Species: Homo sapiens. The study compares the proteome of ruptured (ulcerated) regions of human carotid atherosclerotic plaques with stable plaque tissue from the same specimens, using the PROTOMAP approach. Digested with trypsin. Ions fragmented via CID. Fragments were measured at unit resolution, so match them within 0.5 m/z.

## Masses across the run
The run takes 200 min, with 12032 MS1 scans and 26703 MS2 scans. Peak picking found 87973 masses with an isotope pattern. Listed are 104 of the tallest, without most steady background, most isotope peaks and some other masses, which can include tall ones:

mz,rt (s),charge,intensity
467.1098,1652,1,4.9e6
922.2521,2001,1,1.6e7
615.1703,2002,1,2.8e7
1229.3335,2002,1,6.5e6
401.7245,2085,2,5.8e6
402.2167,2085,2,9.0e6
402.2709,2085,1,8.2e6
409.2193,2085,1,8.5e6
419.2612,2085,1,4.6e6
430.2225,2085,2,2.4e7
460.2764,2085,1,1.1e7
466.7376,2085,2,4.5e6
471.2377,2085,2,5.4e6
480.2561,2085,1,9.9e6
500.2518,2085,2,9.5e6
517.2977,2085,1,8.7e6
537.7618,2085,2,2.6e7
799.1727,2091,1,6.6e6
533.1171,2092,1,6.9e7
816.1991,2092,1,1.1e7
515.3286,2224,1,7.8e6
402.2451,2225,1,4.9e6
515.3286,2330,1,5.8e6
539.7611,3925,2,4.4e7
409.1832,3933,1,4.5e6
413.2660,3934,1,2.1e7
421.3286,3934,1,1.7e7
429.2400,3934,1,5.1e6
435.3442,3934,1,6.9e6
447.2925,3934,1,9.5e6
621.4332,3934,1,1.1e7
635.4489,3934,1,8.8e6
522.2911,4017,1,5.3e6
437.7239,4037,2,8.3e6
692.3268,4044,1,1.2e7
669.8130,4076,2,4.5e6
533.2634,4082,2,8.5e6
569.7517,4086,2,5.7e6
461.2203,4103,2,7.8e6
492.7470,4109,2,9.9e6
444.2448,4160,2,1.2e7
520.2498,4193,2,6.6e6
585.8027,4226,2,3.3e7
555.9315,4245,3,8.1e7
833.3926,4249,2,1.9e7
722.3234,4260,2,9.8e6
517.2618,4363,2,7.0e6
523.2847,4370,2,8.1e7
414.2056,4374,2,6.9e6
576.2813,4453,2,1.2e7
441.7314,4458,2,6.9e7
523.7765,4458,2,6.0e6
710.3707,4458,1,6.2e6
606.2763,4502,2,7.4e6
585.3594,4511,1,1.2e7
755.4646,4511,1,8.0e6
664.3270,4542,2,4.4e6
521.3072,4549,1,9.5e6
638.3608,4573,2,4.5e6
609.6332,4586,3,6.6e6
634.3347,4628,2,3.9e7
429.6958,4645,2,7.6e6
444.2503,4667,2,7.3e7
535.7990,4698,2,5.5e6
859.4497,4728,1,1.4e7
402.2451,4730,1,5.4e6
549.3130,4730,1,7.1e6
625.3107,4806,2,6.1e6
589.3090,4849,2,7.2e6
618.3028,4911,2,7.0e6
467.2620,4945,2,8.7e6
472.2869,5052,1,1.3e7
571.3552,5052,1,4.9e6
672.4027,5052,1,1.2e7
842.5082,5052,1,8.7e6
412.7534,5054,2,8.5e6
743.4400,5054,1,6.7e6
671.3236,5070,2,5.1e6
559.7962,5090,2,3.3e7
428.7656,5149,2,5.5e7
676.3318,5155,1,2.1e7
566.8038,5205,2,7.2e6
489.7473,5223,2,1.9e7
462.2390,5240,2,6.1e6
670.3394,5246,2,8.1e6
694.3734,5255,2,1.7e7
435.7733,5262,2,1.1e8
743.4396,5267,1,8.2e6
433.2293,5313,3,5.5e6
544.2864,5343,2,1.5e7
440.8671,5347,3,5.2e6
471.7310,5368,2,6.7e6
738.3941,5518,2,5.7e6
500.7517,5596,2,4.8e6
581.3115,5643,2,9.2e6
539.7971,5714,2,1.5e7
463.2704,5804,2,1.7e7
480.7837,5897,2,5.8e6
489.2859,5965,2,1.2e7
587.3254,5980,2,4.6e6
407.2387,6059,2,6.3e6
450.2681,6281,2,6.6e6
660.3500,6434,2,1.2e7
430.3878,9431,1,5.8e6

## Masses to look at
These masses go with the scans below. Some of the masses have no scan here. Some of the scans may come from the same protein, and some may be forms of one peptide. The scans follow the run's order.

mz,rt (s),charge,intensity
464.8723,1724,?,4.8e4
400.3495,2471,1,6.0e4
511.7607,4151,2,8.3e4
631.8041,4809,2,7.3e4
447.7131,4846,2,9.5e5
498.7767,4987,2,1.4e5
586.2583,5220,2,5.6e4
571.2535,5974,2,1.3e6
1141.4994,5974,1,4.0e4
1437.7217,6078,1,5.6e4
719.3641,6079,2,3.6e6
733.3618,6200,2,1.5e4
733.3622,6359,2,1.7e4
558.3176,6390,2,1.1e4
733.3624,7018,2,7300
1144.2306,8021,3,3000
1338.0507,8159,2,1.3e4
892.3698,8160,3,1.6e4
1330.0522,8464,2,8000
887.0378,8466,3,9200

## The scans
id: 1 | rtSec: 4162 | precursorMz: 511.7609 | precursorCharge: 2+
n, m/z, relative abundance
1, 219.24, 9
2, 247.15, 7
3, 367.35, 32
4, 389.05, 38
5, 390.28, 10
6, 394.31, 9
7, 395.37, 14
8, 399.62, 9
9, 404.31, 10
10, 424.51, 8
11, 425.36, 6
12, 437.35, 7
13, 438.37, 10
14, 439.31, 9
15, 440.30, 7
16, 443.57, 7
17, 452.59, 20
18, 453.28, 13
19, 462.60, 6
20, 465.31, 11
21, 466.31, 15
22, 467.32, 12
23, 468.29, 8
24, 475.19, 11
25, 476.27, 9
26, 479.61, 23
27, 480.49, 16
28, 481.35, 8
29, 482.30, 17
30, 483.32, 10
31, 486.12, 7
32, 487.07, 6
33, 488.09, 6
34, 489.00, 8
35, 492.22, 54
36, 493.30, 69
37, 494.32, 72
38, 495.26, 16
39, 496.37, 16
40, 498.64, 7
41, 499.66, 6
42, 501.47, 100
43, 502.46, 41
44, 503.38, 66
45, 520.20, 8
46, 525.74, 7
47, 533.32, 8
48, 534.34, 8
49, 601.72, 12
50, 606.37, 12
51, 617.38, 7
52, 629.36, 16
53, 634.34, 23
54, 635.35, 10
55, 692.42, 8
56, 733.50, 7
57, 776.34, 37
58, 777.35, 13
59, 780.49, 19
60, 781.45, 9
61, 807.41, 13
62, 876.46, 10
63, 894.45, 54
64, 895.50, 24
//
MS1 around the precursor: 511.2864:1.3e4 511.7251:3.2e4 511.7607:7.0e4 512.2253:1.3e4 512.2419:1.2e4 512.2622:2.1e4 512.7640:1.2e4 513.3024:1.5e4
Peak labels:
m/z 389.05: y3
m/z 780.49: y6
m/z 894.45: y7
m/z 634.34: b5
m/z 876.46: b7
m/z 617.38: b5-NH3
m/z 635.35: b5 M+1
m/z 781.45: y6 M+1
m/z 895.50: y7 M+1
Potential peptides:
1. KNFEDLEK, 0.95

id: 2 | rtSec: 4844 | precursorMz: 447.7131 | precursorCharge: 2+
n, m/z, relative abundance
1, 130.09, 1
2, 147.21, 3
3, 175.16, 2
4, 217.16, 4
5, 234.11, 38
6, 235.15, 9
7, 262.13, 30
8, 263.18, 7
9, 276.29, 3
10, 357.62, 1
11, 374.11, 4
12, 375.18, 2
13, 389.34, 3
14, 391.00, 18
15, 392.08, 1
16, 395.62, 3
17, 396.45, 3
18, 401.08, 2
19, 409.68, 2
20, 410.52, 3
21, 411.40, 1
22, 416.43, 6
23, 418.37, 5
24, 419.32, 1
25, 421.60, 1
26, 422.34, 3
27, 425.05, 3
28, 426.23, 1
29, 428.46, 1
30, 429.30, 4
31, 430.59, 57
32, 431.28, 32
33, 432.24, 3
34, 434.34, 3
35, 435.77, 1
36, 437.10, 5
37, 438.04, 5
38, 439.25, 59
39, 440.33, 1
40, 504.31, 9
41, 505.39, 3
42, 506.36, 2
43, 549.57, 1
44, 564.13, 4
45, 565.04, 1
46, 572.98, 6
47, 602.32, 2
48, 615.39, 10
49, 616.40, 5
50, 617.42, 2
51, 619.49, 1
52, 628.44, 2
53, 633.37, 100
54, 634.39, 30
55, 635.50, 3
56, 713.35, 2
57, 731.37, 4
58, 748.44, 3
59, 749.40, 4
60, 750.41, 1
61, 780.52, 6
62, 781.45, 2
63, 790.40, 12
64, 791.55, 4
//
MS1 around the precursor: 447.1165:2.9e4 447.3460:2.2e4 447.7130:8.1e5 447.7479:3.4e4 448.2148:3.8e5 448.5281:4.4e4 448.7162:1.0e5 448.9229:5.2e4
Compared with scan 1, this peptide measures about 128.10 Da lighter. The peaks in common include scan 1's y3 and y6. Moved by the same mass: scan 1's b7 to 748.44 (b6 here).
Peak labels:
m/z 147.21: y1
m/z 276.29: y2
m/z 389.34: y3
m/z 504.31: y4
m/z 633.37: y5
m/z 780.52: y6
m/z 391.00: y6++
m/z 262.13: b2
m/z 748.44: b6
m/z 615.39: y5-H2O
m/z 374.11: b3-NH3
m/z 731.37: b6-NH3
m/z 234.11: a2
m/z 505.39: y4 M+1
m/z 634.39: y5 M+1
m/z 781.45: y6 M+1
Potential peptides:
1. NFEDLEK, 0.99

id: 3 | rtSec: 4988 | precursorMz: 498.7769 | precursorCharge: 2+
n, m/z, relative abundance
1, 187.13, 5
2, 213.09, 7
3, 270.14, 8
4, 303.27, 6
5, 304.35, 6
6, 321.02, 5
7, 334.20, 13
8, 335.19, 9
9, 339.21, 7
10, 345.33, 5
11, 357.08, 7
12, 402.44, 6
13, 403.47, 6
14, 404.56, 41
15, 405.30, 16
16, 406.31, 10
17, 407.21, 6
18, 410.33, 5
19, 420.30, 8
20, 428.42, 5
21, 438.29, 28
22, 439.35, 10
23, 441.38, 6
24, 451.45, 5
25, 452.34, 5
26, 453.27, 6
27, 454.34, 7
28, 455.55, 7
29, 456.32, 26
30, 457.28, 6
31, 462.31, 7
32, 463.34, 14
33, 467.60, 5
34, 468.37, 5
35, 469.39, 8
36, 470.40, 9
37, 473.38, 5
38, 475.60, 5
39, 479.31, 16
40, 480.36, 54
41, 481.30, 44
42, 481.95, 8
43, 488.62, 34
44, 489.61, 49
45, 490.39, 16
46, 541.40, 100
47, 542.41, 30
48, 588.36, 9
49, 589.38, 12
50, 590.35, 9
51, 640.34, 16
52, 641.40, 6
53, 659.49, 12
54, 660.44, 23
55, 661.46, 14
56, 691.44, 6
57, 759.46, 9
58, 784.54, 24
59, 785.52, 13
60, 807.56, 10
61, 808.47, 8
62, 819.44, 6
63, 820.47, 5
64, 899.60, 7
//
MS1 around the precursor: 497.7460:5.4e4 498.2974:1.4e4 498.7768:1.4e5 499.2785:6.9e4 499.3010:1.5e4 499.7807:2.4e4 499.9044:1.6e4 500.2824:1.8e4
Peak labels:
m/z 345.33: y3
m/z 541.40: y5
m/z 640.34: y6
m/z 784.54: y8
m/z 899.60: y9
m/z 213.09: b2
m/z 270.14: b3
m/z 357.08: b4
m/z 456.32: b5
m/z 339.21: b4-H2O
m/z 438.29: b5-H2O
m/z 691.44: b8-H2O
m/z 489.61: precursor-H2O++
m/z 439.35: b5-H2O M+1
m/z 457.28: b5 M+1
m/z 542.41: y5 M+1
m/z 641.40: y6 M+1
m/z 785.52: y8 M+1
Potential peptides:
1. PDGSVPVGLR, 0.99

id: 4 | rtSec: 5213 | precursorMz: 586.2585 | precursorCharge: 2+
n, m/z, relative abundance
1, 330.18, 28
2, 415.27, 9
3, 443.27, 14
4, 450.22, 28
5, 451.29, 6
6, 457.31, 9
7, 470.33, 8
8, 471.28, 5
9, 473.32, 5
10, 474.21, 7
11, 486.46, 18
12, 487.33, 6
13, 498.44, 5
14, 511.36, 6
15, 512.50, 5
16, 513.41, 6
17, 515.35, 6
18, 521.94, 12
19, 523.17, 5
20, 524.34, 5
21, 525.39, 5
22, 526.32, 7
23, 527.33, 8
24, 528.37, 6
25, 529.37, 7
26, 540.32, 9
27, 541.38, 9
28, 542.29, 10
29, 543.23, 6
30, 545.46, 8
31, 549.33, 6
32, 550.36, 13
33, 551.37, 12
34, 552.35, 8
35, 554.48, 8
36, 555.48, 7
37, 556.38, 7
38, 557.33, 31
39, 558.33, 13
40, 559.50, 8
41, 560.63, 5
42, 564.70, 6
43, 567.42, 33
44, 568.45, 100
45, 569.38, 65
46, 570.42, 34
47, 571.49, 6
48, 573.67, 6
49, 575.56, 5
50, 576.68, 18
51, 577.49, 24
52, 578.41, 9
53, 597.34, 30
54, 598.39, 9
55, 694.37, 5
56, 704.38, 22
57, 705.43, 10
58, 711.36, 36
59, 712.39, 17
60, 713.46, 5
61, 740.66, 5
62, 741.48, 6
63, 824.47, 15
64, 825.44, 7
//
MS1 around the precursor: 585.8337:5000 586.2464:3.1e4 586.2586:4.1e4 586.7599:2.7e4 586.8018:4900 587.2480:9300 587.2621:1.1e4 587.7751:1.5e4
Peak labels:
m/z 450.22: y3
m/z 597.34: y4
m/z 711.36: y5
m/z 824.47: y6
m/z 486.46: y7++
m/z 521.94: y8++
m/z 330.18: b3-H2O
m/z 443.27: b4-H2O
m/z 557.33: b5-H2O
m/z 704.38: b6-H2O
m/z 577.49: precursor-H2O++
m/z 451.29: y3 M+1
m/z 558.33: b5-H2O M+1
m/z 598.39: y4 M+1
m/z 705.43: b6-H2O M+1
m/z 712.39: y5 M+1
m/z 825.44: y6 M+1
Potential peptides:
1. EAM[Oxidation]LNFC[Propionamide]EK, 0.70

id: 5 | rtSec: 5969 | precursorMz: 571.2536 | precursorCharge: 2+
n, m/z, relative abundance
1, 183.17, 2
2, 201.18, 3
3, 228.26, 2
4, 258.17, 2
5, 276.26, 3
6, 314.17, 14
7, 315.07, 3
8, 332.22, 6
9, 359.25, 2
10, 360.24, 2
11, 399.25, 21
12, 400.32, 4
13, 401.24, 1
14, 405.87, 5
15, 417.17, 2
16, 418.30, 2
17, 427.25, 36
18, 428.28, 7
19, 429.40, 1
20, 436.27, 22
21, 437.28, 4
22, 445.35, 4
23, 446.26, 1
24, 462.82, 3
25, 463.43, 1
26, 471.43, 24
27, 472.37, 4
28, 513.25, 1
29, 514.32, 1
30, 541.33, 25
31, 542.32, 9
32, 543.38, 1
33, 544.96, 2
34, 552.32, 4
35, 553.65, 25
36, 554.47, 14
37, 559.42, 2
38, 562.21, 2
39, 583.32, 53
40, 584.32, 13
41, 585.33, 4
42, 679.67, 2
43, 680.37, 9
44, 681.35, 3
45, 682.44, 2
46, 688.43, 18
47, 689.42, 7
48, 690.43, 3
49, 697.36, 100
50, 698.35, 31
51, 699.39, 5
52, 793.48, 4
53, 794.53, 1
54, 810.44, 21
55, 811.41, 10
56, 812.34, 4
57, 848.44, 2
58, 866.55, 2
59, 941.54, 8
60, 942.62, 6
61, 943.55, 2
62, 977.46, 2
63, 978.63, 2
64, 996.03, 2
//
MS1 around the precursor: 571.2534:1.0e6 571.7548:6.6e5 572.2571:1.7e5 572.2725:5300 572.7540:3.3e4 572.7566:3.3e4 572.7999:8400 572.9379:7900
Peak labels:
m/z 276.26: y2
m/z 436.27: y3
m/z 583.32: y4
m/z 697.36: y5
m/z 810.44: y6
m/z 405.87: y6++
m/z 941.54: y7
m/z 471.43: y7++
m/z 201.18: b2
m/z 332.22: b3
m/z 445.35: b4
m/z 559.42: b5
m/z 418.30: y3-H2O
m/z 680.37: y5-NH3
m/z 793.48: y6-NH3
m/z 183.17: b2-H2O
m/z 314.17: b3-H2O
m/z 427.25: b4-H2O
m/z 541.33: b5-H2O
m/z 688.43: b6-H2O
m/z 848.44: b7-H2O
m/z 977.46: b8-H2O
m/z 437.28: y3 M+1
m/z 446.26: b4 M+1
m/z 584.32: y4 M+1
m/z 681.35: y5-NH3 M+1
m/z 698.35: y5 M+1
m/z 794.53: y6-NH3 M+1
m/z 811.41: y6 M+1
m/z 942.62: y7 M+1
Potential peptides:
1. EAMLNFC[Carbamidomethyl]EK, 0.99

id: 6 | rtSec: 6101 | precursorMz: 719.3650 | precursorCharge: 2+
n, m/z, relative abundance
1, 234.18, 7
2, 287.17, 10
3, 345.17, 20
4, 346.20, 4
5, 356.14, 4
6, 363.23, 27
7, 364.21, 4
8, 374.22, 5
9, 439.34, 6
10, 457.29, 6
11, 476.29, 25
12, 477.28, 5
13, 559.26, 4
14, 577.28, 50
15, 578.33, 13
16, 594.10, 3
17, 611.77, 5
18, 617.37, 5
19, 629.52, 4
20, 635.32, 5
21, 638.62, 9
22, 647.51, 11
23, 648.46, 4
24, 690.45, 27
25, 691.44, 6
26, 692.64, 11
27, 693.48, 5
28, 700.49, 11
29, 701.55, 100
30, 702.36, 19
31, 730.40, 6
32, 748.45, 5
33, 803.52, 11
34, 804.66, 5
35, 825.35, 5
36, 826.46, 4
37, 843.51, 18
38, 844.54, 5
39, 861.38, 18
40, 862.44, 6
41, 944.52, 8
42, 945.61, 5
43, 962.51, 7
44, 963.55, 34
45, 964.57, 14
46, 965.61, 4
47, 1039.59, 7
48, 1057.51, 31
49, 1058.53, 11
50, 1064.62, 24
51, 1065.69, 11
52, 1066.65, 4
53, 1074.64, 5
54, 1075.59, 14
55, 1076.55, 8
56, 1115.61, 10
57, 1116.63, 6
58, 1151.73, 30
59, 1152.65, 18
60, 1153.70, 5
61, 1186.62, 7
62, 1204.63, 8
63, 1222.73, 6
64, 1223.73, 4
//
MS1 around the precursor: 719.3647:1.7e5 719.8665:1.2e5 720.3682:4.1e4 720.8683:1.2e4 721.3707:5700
Peak labels:
m/z 234.18: y2
m/z 363.23: y3
m/z 476.29: y4
m/z 577.28: y5
m/z 690.45: y6
m/z 803.52: y7
m/z 963.55: y8
m/z 1064.62: y9
m/z 1151.73: y10
m/z 1222.73: y11
m/z 647.51: y12++
m/z 287.17: b4
m/z 374.22: b5
m/z 635.32: b7
m/z 748.45: b8
m/z 861.38: b9
m/z 962.51: b10
m/z 1075.59: b11
m/z 1204.63: b12
m/z 345.17: y3-H2O
m/z 559.26: y5-H2O
m/z 356.14: b5-H2O
m/z 457.29: b6-H2O
m/z 617.37: b7-H2O
m/z 730.40: b8-H2O
m/z 843.51: b9-H2O
m/z 944.52: b10-H2O
m/z 1057.51: b11-H2O
m/z 1186.62: b12-H2O
m/z 364.21: y3 M+1
m/z 477.28: y4 M+1
m/z 578.33: y5 M+1
m/z 691.44: y6 M+1
m/z 804.66: y7 M+1
m/z 844.54: b9-H2O M+1
m/z 862.44: b9 M+1
m/z 964.57: y8 M+1
m/z 1058.53: b11-H2O M+1
m/z 1065.69: y9 M+1
m/z 1076.55: b11 M+1
m/z 1152.65: y10 M+1
m/z 1223.73: y11 M+1
Potential peptides:
1. GSAASTC[Carbamidomethyl]ILTIESK, 0.99

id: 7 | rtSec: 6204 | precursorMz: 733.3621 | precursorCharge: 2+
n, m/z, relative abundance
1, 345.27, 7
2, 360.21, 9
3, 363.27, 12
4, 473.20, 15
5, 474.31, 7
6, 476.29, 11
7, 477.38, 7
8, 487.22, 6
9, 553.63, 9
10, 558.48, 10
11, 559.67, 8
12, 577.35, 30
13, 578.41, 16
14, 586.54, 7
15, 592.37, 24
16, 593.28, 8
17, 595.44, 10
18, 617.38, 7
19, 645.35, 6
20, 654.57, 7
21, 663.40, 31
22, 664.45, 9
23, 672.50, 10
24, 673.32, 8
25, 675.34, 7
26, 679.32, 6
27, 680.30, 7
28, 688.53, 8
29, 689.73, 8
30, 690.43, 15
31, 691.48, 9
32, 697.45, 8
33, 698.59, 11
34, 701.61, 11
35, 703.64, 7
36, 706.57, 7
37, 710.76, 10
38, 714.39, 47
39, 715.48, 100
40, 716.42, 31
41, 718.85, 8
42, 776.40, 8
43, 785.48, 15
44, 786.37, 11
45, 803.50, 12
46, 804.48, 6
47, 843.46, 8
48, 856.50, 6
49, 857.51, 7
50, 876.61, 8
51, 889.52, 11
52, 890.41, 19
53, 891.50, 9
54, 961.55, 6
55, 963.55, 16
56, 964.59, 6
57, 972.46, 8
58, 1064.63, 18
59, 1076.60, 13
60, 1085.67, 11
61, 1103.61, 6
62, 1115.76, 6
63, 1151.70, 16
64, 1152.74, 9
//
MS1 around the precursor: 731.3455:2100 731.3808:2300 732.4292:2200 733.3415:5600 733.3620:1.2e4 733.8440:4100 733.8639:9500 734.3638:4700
Compared with scan 6, the neutral mass is about 27.99 Da heavier. Shared peaks include that scan's y3, y4, y5, y6, y7, y8, y9 and y10. Shifted by that mass: that scan's b7 to 663.40, b8 to 776.40, b9 to 889.52, b11 to 1103.61.
Peak labels:
m/z 363.27: y3
m/z 476.29: y4
m/z 577.35: y5
m/z 690.43: y6
m/z 803.50: y7
m/z 963.55: y8
m/z 1064.63: y9
m/z 1151.70: y10
m/z 663.40: b7
m/z 776.40: b8
m/z 889.52: b9
m/z 1103.61: b11
m/z 345.27: y3-H2O
m/z 672.50: y6-H2O
m/z 785.48: y7-H2O
m/z 645.35: b7-H2O
m/z 972.46: b10-H2O
m/z 1085.67: b11-H2O
m/z 578.41: y5 M+1
m/z 664.45: b7 M+1
m/z 804.48: y7 M+1
m/z 964.59: y8 M+1
m/z 1152.74: y10 M+1
Potential peptides:
1. [Formyl]-GSAASTC[Carbamidomethyl]ILTIESK, 0.50
2. GS[Formyl]AASTC[Carbamidomethyl]ILTIESK, 0.30
These differ only in where the modification sits.

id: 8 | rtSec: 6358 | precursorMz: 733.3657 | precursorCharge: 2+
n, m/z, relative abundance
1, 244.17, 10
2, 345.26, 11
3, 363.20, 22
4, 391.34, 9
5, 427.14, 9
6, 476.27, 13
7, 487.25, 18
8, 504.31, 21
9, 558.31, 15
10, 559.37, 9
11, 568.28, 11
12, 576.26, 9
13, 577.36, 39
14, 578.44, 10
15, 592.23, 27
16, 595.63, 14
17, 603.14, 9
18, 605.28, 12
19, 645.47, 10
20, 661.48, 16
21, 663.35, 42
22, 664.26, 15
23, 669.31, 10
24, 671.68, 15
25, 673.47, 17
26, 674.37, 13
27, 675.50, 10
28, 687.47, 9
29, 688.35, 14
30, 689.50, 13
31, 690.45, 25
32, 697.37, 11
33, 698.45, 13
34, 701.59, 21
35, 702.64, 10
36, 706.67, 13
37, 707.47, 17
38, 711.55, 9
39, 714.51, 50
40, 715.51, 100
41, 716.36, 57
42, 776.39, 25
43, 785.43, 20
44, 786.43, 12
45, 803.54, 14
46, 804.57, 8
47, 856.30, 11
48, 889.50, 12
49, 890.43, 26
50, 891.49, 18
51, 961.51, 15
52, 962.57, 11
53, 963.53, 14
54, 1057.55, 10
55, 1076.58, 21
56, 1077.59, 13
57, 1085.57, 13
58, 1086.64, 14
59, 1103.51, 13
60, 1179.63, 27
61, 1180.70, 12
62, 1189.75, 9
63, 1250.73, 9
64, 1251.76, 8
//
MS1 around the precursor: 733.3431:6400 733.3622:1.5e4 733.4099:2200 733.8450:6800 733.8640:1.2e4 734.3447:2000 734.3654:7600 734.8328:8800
Relative to scan 6, this peptide measures about 28.00 Da heavier. Recurring here: that scan's y3, y4, y5, y6, y7 and y8. Moved by the same mass: that scan's b7 to 663.35, b8 to 776.39, b9 to 889.50, b11 to 1103.51, y10 to 1179.63.
Peak labels:
m/z 363.20: y3
m/z 476.27: y4
m/z 577.36: y5
m/z 690.45: y6
m/z 803.54: y7
m/z 963.53: y8
m/z 1179.63: y10
m/z 1250.73: y11
m/z 661.48: y12++
m/z 663.35: b7
m/z 776.39: b8
m/z 889.50: b9
m/z 1103.51: b11
m/z 1085.57: b11-H2O
m/z 578.44: y5 M+1
m/z 664.26: b7 M+1
m/z 804.57: y7 M+1
m/z 1180.70: y10 M+1
m/z 1251.76: y11 M+1
Potential peptides:
1. GSAAS[Formyl]TC[Carbamidomethyl]ILTIESK, 0.50
2. GSAAST[Formyl]C[Carbamidomethyl]ILTIESK, 0.20
3. [Formyl]-GSAASTC[Carbamidomethyl]ILTIESK, 0.15
These differ only in where the modification sits.

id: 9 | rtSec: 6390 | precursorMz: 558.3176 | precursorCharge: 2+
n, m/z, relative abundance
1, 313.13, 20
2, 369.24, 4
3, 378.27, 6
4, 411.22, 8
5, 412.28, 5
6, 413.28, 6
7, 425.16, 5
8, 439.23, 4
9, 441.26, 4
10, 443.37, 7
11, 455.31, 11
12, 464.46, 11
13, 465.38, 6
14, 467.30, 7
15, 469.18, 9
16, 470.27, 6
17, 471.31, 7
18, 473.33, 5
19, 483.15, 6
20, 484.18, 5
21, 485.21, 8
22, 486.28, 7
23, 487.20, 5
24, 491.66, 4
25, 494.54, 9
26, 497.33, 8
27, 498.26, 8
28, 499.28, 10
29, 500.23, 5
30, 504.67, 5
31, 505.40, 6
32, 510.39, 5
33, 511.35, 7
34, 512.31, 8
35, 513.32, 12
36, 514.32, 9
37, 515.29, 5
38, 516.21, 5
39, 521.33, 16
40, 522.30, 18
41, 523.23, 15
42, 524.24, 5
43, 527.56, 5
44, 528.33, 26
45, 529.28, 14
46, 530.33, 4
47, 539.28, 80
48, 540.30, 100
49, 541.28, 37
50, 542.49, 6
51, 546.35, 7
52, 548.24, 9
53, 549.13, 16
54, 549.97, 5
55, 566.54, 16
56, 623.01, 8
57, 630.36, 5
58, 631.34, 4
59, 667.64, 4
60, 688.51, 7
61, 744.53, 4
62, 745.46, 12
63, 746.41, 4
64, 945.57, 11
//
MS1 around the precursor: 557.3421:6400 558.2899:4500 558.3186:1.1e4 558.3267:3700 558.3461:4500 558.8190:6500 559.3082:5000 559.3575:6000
Peak labels:
m/z 630.36: y6
m/z 745.46: y7
m/z 945.57: y9
m/z 513.32: y5-H2O
m/z 464.46: y9-H2O++
m/z 549.13: precursor-H2O++
m/z 746.41: y7 M+1
Potential peptides:
1. VASLDVDGVIK, 0.45

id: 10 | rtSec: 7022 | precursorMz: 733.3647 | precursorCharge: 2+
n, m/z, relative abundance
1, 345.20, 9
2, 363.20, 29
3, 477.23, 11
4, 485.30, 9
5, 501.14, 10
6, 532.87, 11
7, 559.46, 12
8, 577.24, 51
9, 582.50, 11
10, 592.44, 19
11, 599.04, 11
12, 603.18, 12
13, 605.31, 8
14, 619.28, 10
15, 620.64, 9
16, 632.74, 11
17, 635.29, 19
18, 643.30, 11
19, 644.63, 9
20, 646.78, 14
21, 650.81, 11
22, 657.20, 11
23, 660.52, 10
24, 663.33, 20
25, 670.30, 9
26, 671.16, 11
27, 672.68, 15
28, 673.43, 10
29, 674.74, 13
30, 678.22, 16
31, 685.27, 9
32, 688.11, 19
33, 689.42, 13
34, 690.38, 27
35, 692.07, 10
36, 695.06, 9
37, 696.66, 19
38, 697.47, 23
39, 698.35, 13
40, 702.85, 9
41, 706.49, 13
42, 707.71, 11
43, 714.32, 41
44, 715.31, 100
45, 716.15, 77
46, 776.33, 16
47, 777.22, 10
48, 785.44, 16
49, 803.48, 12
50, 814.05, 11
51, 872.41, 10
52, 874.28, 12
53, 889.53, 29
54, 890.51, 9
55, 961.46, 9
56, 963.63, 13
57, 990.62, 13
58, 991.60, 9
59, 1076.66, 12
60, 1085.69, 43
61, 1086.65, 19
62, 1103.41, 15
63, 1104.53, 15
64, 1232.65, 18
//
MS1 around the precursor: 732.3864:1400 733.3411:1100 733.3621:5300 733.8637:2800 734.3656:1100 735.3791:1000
Compared with scan 6, the neutral mass is about 28.00 Da heavier. Recurring here: that scan's y3, y5, y6, y7 and y8. Moved by the same mass: that scan's b7 to 663.33, b8 to 776.33, b9 to 889.53, b10 to 990.62, b11 to 1103.41.
Peak labels:
m/z 363.20: y3
m/z 577.24: y5
m/z 690.38: y6
m/z 803.48: y7
m/z 963.63: y8
m/z 532.87: y9++
m/z 663.33: b7
m/z 776.33: b8
m/z 889.53: b9
m/z 990.62: b10
m/z 1103.41: b11
m/z 1232.65: b12
m/z 345.20: y3-H2O
m/z 785.44: y7-H2O
m/z 485.30: b6-H2O
m/z 1085.69: b11-H2O
m/z 777.22: b8 M+1
m/z 890.51: b9 M+1
m/z 991.60: b10 M+1
m/z 1086.65: b11-H2O M+1
Potential peptides:
1. [Formyl]-GSAASTC[Carbamidomethyl]ILTIESK, 0.80

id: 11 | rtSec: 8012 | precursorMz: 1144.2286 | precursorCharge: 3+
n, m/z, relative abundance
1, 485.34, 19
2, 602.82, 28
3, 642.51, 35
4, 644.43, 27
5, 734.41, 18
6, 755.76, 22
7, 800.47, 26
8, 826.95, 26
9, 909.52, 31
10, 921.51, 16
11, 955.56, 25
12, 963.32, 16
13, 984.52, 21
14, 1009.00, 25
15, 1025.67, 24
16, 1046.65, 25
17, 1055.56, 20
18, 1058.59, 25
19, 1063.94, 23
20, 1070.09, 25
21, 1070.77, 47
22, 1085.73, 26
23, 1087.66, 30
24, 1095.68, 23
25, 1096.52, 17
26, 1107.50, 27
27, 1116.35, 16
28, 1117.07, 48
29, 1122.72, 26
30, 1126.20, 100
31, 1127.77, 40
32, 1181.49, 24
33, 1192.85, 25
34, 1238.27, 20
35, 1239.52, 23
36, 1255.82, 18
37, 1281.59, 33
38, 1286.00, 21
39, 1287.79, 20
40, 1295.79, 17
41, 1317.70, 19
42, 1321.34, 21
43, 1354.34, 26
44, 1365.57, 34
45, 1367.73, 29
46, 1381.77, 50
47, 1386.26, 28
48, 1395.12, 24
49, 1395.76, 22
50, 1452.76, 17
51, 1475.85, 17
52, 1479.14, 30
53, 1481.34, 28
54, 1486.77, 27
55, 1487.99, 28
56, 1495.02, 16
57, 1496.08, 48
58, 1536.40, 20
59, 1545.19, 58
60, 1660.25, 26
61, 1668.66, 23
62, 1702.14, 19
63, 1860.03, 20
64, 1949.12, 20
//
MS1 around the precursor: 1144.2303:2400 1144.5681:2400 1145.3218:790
Peak labels:
m/z 642.51: y6
m/z 1181.49: y23++
m/z 485.34: b4
m/z 955.56: b8
m/z 1070.77: b9
m/z 909.52: b17++
m/z 1395.12: b26++
m/z 1495.02: b28++
m/z 1545.19: b29++
m/z 1386.26: b26-H2O++
Potential peptides:
1. RAEQIEDIN[Deamidated]NTGTESASEEGDDSLLITVVPVK, 0.30
2. RAEQIEDINN[Deamidated]TGTESASEEGDDSLLITVVPVK, 0.20
These differ only in where the modification sits.

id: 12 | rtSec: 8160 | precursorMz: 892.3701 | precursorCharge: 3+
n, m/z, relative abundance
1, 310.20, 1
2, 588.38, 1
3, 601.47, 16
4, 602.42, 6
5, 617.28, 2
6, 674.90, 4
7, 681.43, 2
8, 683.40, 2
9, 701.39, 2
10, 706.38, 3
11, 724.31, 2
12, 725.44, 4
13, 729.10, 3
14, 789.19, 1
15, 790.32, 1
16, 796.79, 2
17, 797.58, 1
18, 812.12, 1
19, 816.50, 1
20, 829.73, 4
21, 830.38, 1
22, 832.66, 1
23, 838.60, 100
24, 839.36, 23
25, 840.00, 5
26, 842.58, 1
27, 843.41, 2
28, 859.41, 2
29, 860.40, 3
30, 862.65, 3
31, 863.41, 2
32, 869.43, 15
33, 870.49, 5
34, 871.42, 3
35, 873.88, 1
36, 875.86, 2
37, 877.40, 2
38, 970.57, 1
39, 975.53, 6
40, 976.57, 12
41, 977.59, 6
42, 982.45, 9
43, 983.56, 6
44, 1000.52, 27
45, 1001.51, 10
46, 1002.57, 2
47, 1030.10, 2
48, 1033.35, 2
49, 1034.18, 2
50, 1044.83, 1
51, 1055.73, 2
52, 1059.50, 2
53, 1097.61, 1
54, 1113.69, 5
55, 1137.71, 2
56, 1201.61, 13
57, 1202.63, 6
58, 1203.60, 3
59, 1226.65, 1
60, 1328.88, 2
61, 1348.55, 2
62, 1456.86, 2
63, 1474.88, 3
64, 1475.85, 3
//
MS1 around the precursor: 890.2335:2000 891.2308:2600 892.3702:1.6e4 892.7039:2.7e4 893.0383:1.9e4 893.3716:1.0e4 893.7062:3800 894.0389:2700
Peak labels:
m/z 860.40: y7
m/z 975.53: y8
m/z 1201.61: y10
m/z 601.47: y10++
m/z 674.90: y11++
m/z 725.44: y12++
m/z 838.60: y14++
m/z 976.57: y16++
m/z 724.31: b6
m/z 1000.52: b8
m/z 1474.88: b12
m/z 1030.10: b18++
m/z 706.38: b6-H2O
m/z 869.43: b7-H2O
m/z 982.45: b8-H2O
m/z 870.49: b7-H2O M+1
m/z 983.56: b8-H2O M+1
m/z 1001.51: b8 M+1
m/z 1202.63: y10 M+1
m/z 1475.85: b12 M+1
Potential peptides:
1. GETYC[Carbamidomethyl]LYLPETFPEDGGEYM[Oxidation]C[Carbamidomethyl]K, 0.90

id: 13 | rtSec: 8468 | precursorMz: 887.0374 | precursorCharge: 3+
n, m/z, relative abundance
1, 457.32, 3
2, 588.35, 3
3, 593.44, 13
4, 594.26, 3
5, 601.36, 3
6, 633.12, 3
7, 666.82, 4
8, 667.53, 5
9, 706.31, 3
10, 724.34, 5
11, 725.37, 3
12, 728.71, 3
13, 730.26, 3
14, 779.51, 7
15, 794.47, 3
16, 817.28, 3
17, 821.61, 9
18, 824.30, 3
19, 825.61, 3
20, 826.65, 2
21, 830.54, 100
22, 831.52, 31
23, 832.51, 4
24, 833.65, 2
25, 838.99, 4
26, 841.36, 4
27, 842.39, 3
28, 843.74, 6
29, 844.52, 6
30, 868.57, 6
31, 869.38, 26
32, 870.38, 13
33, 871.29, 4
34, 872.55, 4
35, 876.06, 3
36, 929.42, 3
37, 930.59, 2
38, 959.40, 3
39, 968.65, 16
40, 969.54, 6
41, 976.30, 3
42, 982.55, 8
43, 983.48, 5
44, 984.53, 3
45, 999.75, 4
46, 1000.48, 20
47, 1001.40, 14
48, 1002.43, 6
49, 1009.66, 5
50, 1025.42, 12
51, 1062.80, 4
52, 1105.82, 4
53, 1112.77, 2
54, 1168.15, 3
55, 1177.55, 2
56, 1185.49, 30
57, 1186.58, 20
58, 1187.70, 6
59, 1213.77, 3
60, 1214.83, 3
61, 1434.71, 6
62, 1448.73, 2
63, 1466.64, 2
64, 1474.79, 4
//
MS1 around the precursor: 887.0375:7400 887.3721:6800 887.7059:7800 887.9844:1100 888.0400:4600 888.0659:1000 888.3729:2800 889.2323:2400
Against scan 12, the neutral mass is about 16.00 Da lighter. Shared peaks include that scan's b6, b8 and b12. Moved by the same mass, divided by the ion's charge: scan 12's y7 to 844.52, y8 to 959.40, y10 to 1185.49, y10++ to 593.44, y11++ to 666.82.
Peak labels:
m/z 601.36: y4
m/z 730.26: y5
m/z 844.52: y7
m/z 959.40: y8
m/z 1185.49: y10
m/z 593.44: y10++
m/z 666.82: y11++
m/z 830.54: y14++
m/z 968.65: y16++
m/z 1025.42: y17++
m/z 724.34: b6
m/z 1000.48: b8
m/z 1474.79: b12
m/z 821.61: y14-H2O++
m/z 706.31: b6-H2O
m/z 869.38: b7-H2O
m/z 982.55: b8-H2O
m/z 725.37: b6 M+1
m/z 870.38: b7-H2O M+1
m/z 983.48: b8-H2O M+1
m/z 1001.40: b8 M+1
Potential peptides:
1. GETYC[Carbamidomethyl]LYLPETFPEDGGEYMC[Carbamidomethyl]K, 0.90

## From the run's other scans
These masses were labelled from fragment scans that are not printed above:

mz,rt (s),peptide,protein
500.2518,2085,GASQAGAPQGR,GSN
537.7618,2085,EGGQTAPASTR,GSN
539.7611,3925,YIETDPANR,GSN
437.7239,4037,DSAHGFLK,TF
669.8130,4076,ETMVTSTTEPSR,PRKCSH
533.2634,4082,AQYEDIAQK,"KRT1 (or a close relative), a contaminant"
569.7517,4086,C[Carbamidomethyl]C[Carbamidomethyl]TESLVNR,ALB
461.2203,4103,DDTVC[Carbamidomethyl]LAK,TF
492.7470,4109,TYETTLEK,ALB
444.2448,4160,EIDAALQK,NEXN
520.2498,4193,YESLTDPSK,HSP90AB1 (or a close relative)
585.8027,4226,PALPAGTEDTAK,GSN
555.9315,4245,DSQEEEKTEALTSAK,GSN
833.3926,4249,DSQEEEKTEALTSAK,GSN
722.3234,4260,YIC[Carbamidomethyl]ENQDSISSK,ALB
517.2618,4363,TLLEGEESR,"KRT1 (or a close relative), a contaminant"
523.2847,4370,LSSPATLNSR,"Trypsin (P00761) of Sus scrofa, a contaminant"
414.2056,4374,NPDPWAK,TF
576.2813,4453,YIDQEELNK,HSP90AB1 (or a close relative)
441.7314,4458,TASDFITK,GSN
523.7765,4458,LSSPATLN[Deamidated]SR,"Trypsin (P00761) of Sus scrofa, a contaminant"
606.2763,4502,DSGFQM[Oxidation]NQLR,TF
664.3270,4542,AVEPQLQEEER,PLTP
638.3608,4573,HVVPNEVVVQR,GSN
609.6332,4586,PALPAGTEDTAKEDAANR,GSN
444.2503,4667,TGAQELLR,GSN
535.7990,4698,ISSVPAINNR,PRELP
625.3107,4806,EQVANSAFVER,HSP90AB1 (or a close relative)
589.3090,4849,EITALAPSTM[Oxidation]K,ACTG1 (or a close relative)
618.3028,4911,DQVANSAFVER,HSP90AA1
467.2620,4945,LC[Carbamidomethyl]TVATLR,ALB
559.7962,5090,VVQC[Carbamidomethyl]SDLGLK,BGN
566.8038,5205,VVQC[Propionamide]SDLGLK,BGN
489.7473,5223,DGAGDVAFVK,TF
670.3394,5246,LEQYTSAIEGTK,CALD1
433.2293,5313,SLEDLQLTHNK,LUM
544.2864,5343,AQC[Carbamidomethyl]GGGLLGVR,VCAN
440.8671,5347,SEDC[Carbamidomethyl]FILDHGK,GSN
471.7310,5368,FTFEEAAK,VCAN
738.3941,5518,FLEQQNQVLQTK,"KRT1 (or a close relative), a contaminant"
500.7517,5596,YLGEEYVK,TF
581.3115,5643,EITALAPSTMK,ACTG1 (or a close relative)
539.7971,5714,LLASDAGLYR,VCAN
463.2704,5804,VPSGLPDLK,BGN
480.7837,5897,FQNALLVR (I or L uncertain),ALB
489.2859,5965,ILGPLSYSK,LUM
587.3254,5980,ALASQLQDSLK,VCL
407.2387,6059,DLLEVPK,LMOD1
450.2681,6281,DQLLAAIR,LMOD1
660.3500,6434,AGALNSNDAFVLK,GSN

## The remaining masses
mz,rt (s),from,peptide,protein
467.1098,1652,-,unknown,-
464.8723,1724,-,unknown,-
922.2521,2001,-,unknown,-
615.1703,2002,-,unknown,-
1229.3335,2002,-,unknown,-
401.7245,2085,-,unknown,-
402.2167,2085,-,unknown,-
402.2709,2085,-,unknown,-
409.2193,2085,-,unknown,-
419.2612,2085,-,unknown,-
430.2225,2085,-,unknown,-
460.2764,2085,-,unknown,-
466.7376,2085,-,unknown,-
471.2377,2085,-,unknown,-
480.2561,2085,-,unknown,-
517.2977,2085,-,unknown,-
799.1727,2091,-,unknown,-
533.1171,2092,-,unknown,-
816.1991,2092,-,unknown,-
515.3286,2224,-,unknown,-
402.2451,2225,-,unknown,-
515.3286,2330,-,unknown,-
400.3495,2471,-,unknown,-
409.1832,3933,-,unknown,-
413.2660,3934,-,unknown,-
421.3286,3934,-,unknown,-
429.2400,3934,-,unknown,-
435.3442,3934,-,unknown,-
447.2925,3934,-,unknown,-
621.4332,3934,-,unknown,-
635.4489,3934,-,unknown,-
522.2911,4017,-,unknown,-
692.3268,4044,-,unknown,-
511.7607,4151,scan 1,KNFEDLEK,NEXN
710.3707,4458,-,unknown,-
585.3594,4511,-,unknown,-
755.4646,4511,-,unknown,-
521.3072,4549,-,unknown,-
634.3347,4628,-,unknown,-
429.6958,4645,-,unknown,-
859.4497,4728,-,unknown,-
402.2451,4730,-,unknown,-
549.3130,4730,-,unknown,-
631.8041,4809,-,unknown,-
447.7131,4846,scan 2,NFEDLEK,NEXN
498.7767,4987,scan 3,PDGSVPVGLR,LMOD1
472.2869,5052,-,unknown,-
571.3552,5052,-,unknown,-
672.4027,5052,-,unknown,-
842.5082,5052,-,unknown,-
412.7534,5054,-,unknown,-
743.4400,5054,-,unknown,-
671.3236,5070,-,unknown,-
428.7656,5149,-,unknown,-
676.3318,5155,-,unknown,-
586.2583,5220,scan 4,EAM[Oxidation]LNFC[Propionamide]EK (uncertain),"LMOD1, if the peptide is right"
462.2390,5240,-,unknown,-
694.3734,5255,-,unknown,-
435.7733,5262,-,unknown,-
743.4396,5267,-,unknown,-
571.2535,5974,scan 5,EAMLNFC[Carbamidomethyl]EK,LMOD1
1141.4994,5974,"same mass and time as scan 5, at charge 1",EAMLNFC[Carbamidomethyl]EK,LMOD1
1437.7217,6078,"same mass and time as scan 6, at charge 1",GSAASTC[Carbamidomethyl]ILTIESK,NEXN
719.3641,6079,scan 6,GSAASTC[Carbamidomethyl]ILTIESK,NEXN
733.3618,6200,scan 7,[Formyl]-GSAASTC[Carbamidomethyl]ILTIESK (uncertain),"NEXN, if the peptide is right"
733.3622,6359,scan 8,GSAAS[Formyl]TC[Carbamidomethyl]ILTIESK (site uncertain),NEXN
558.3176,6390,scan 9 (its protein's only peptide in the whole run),VASLDVDGVIK (only a guess),"WDR91, if the peptide is right (rests on one peptide)"
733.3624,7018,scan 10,[Formyl]-GSAASTC[Carbamidomethyl]ILTIESK (uncertain),"NEXN, if the peptide is right"
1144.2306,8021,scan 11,RAEQIEDIN[Deamidated]NTGTESASEEGDDSLLITVVPVK (only a guess),"NEXN, if the peptide is right"
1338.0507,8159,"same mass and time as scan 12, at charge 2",GETYC[Carbamidomethyl]LYLPETFPEDGGEYM[Oxidation]C[Carbamidomethyl]K,NEXN
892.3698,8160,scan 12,GETYC[Carbamidomethyl]LYLPETFPEDGGEYM[Oxidation]C[Carbamidomethyl]K,NEXN
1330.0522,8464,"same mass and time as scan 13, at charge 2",GETYC[Carbamidomethyl]LYLPETFPEDGGEYMC[Carbamidomethyl]K,NEXN
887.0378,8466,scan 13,GETYC[Carbamidomethyl]LYLPETFPEDGGEYMC[Carbamidomethyl]K,NEXN
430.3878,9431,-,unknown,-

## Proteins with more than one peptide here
- Scans 1, 2, 6, 8, 12 and 13: 4 peptides of Nexilin (NEXN, Q0ZGT2). These scans cover residues 187-194, 634-655 and 661-674 of its 675 residues. Scans 7, 10 and 11 may belong here too.
- Scans 3 and 5: 2 peptides of Leiomodin-1 (LMOD1, P29536). These scans cover residues 41-50 and 66-74 of its 600 residues. Scan 4 may belong here too.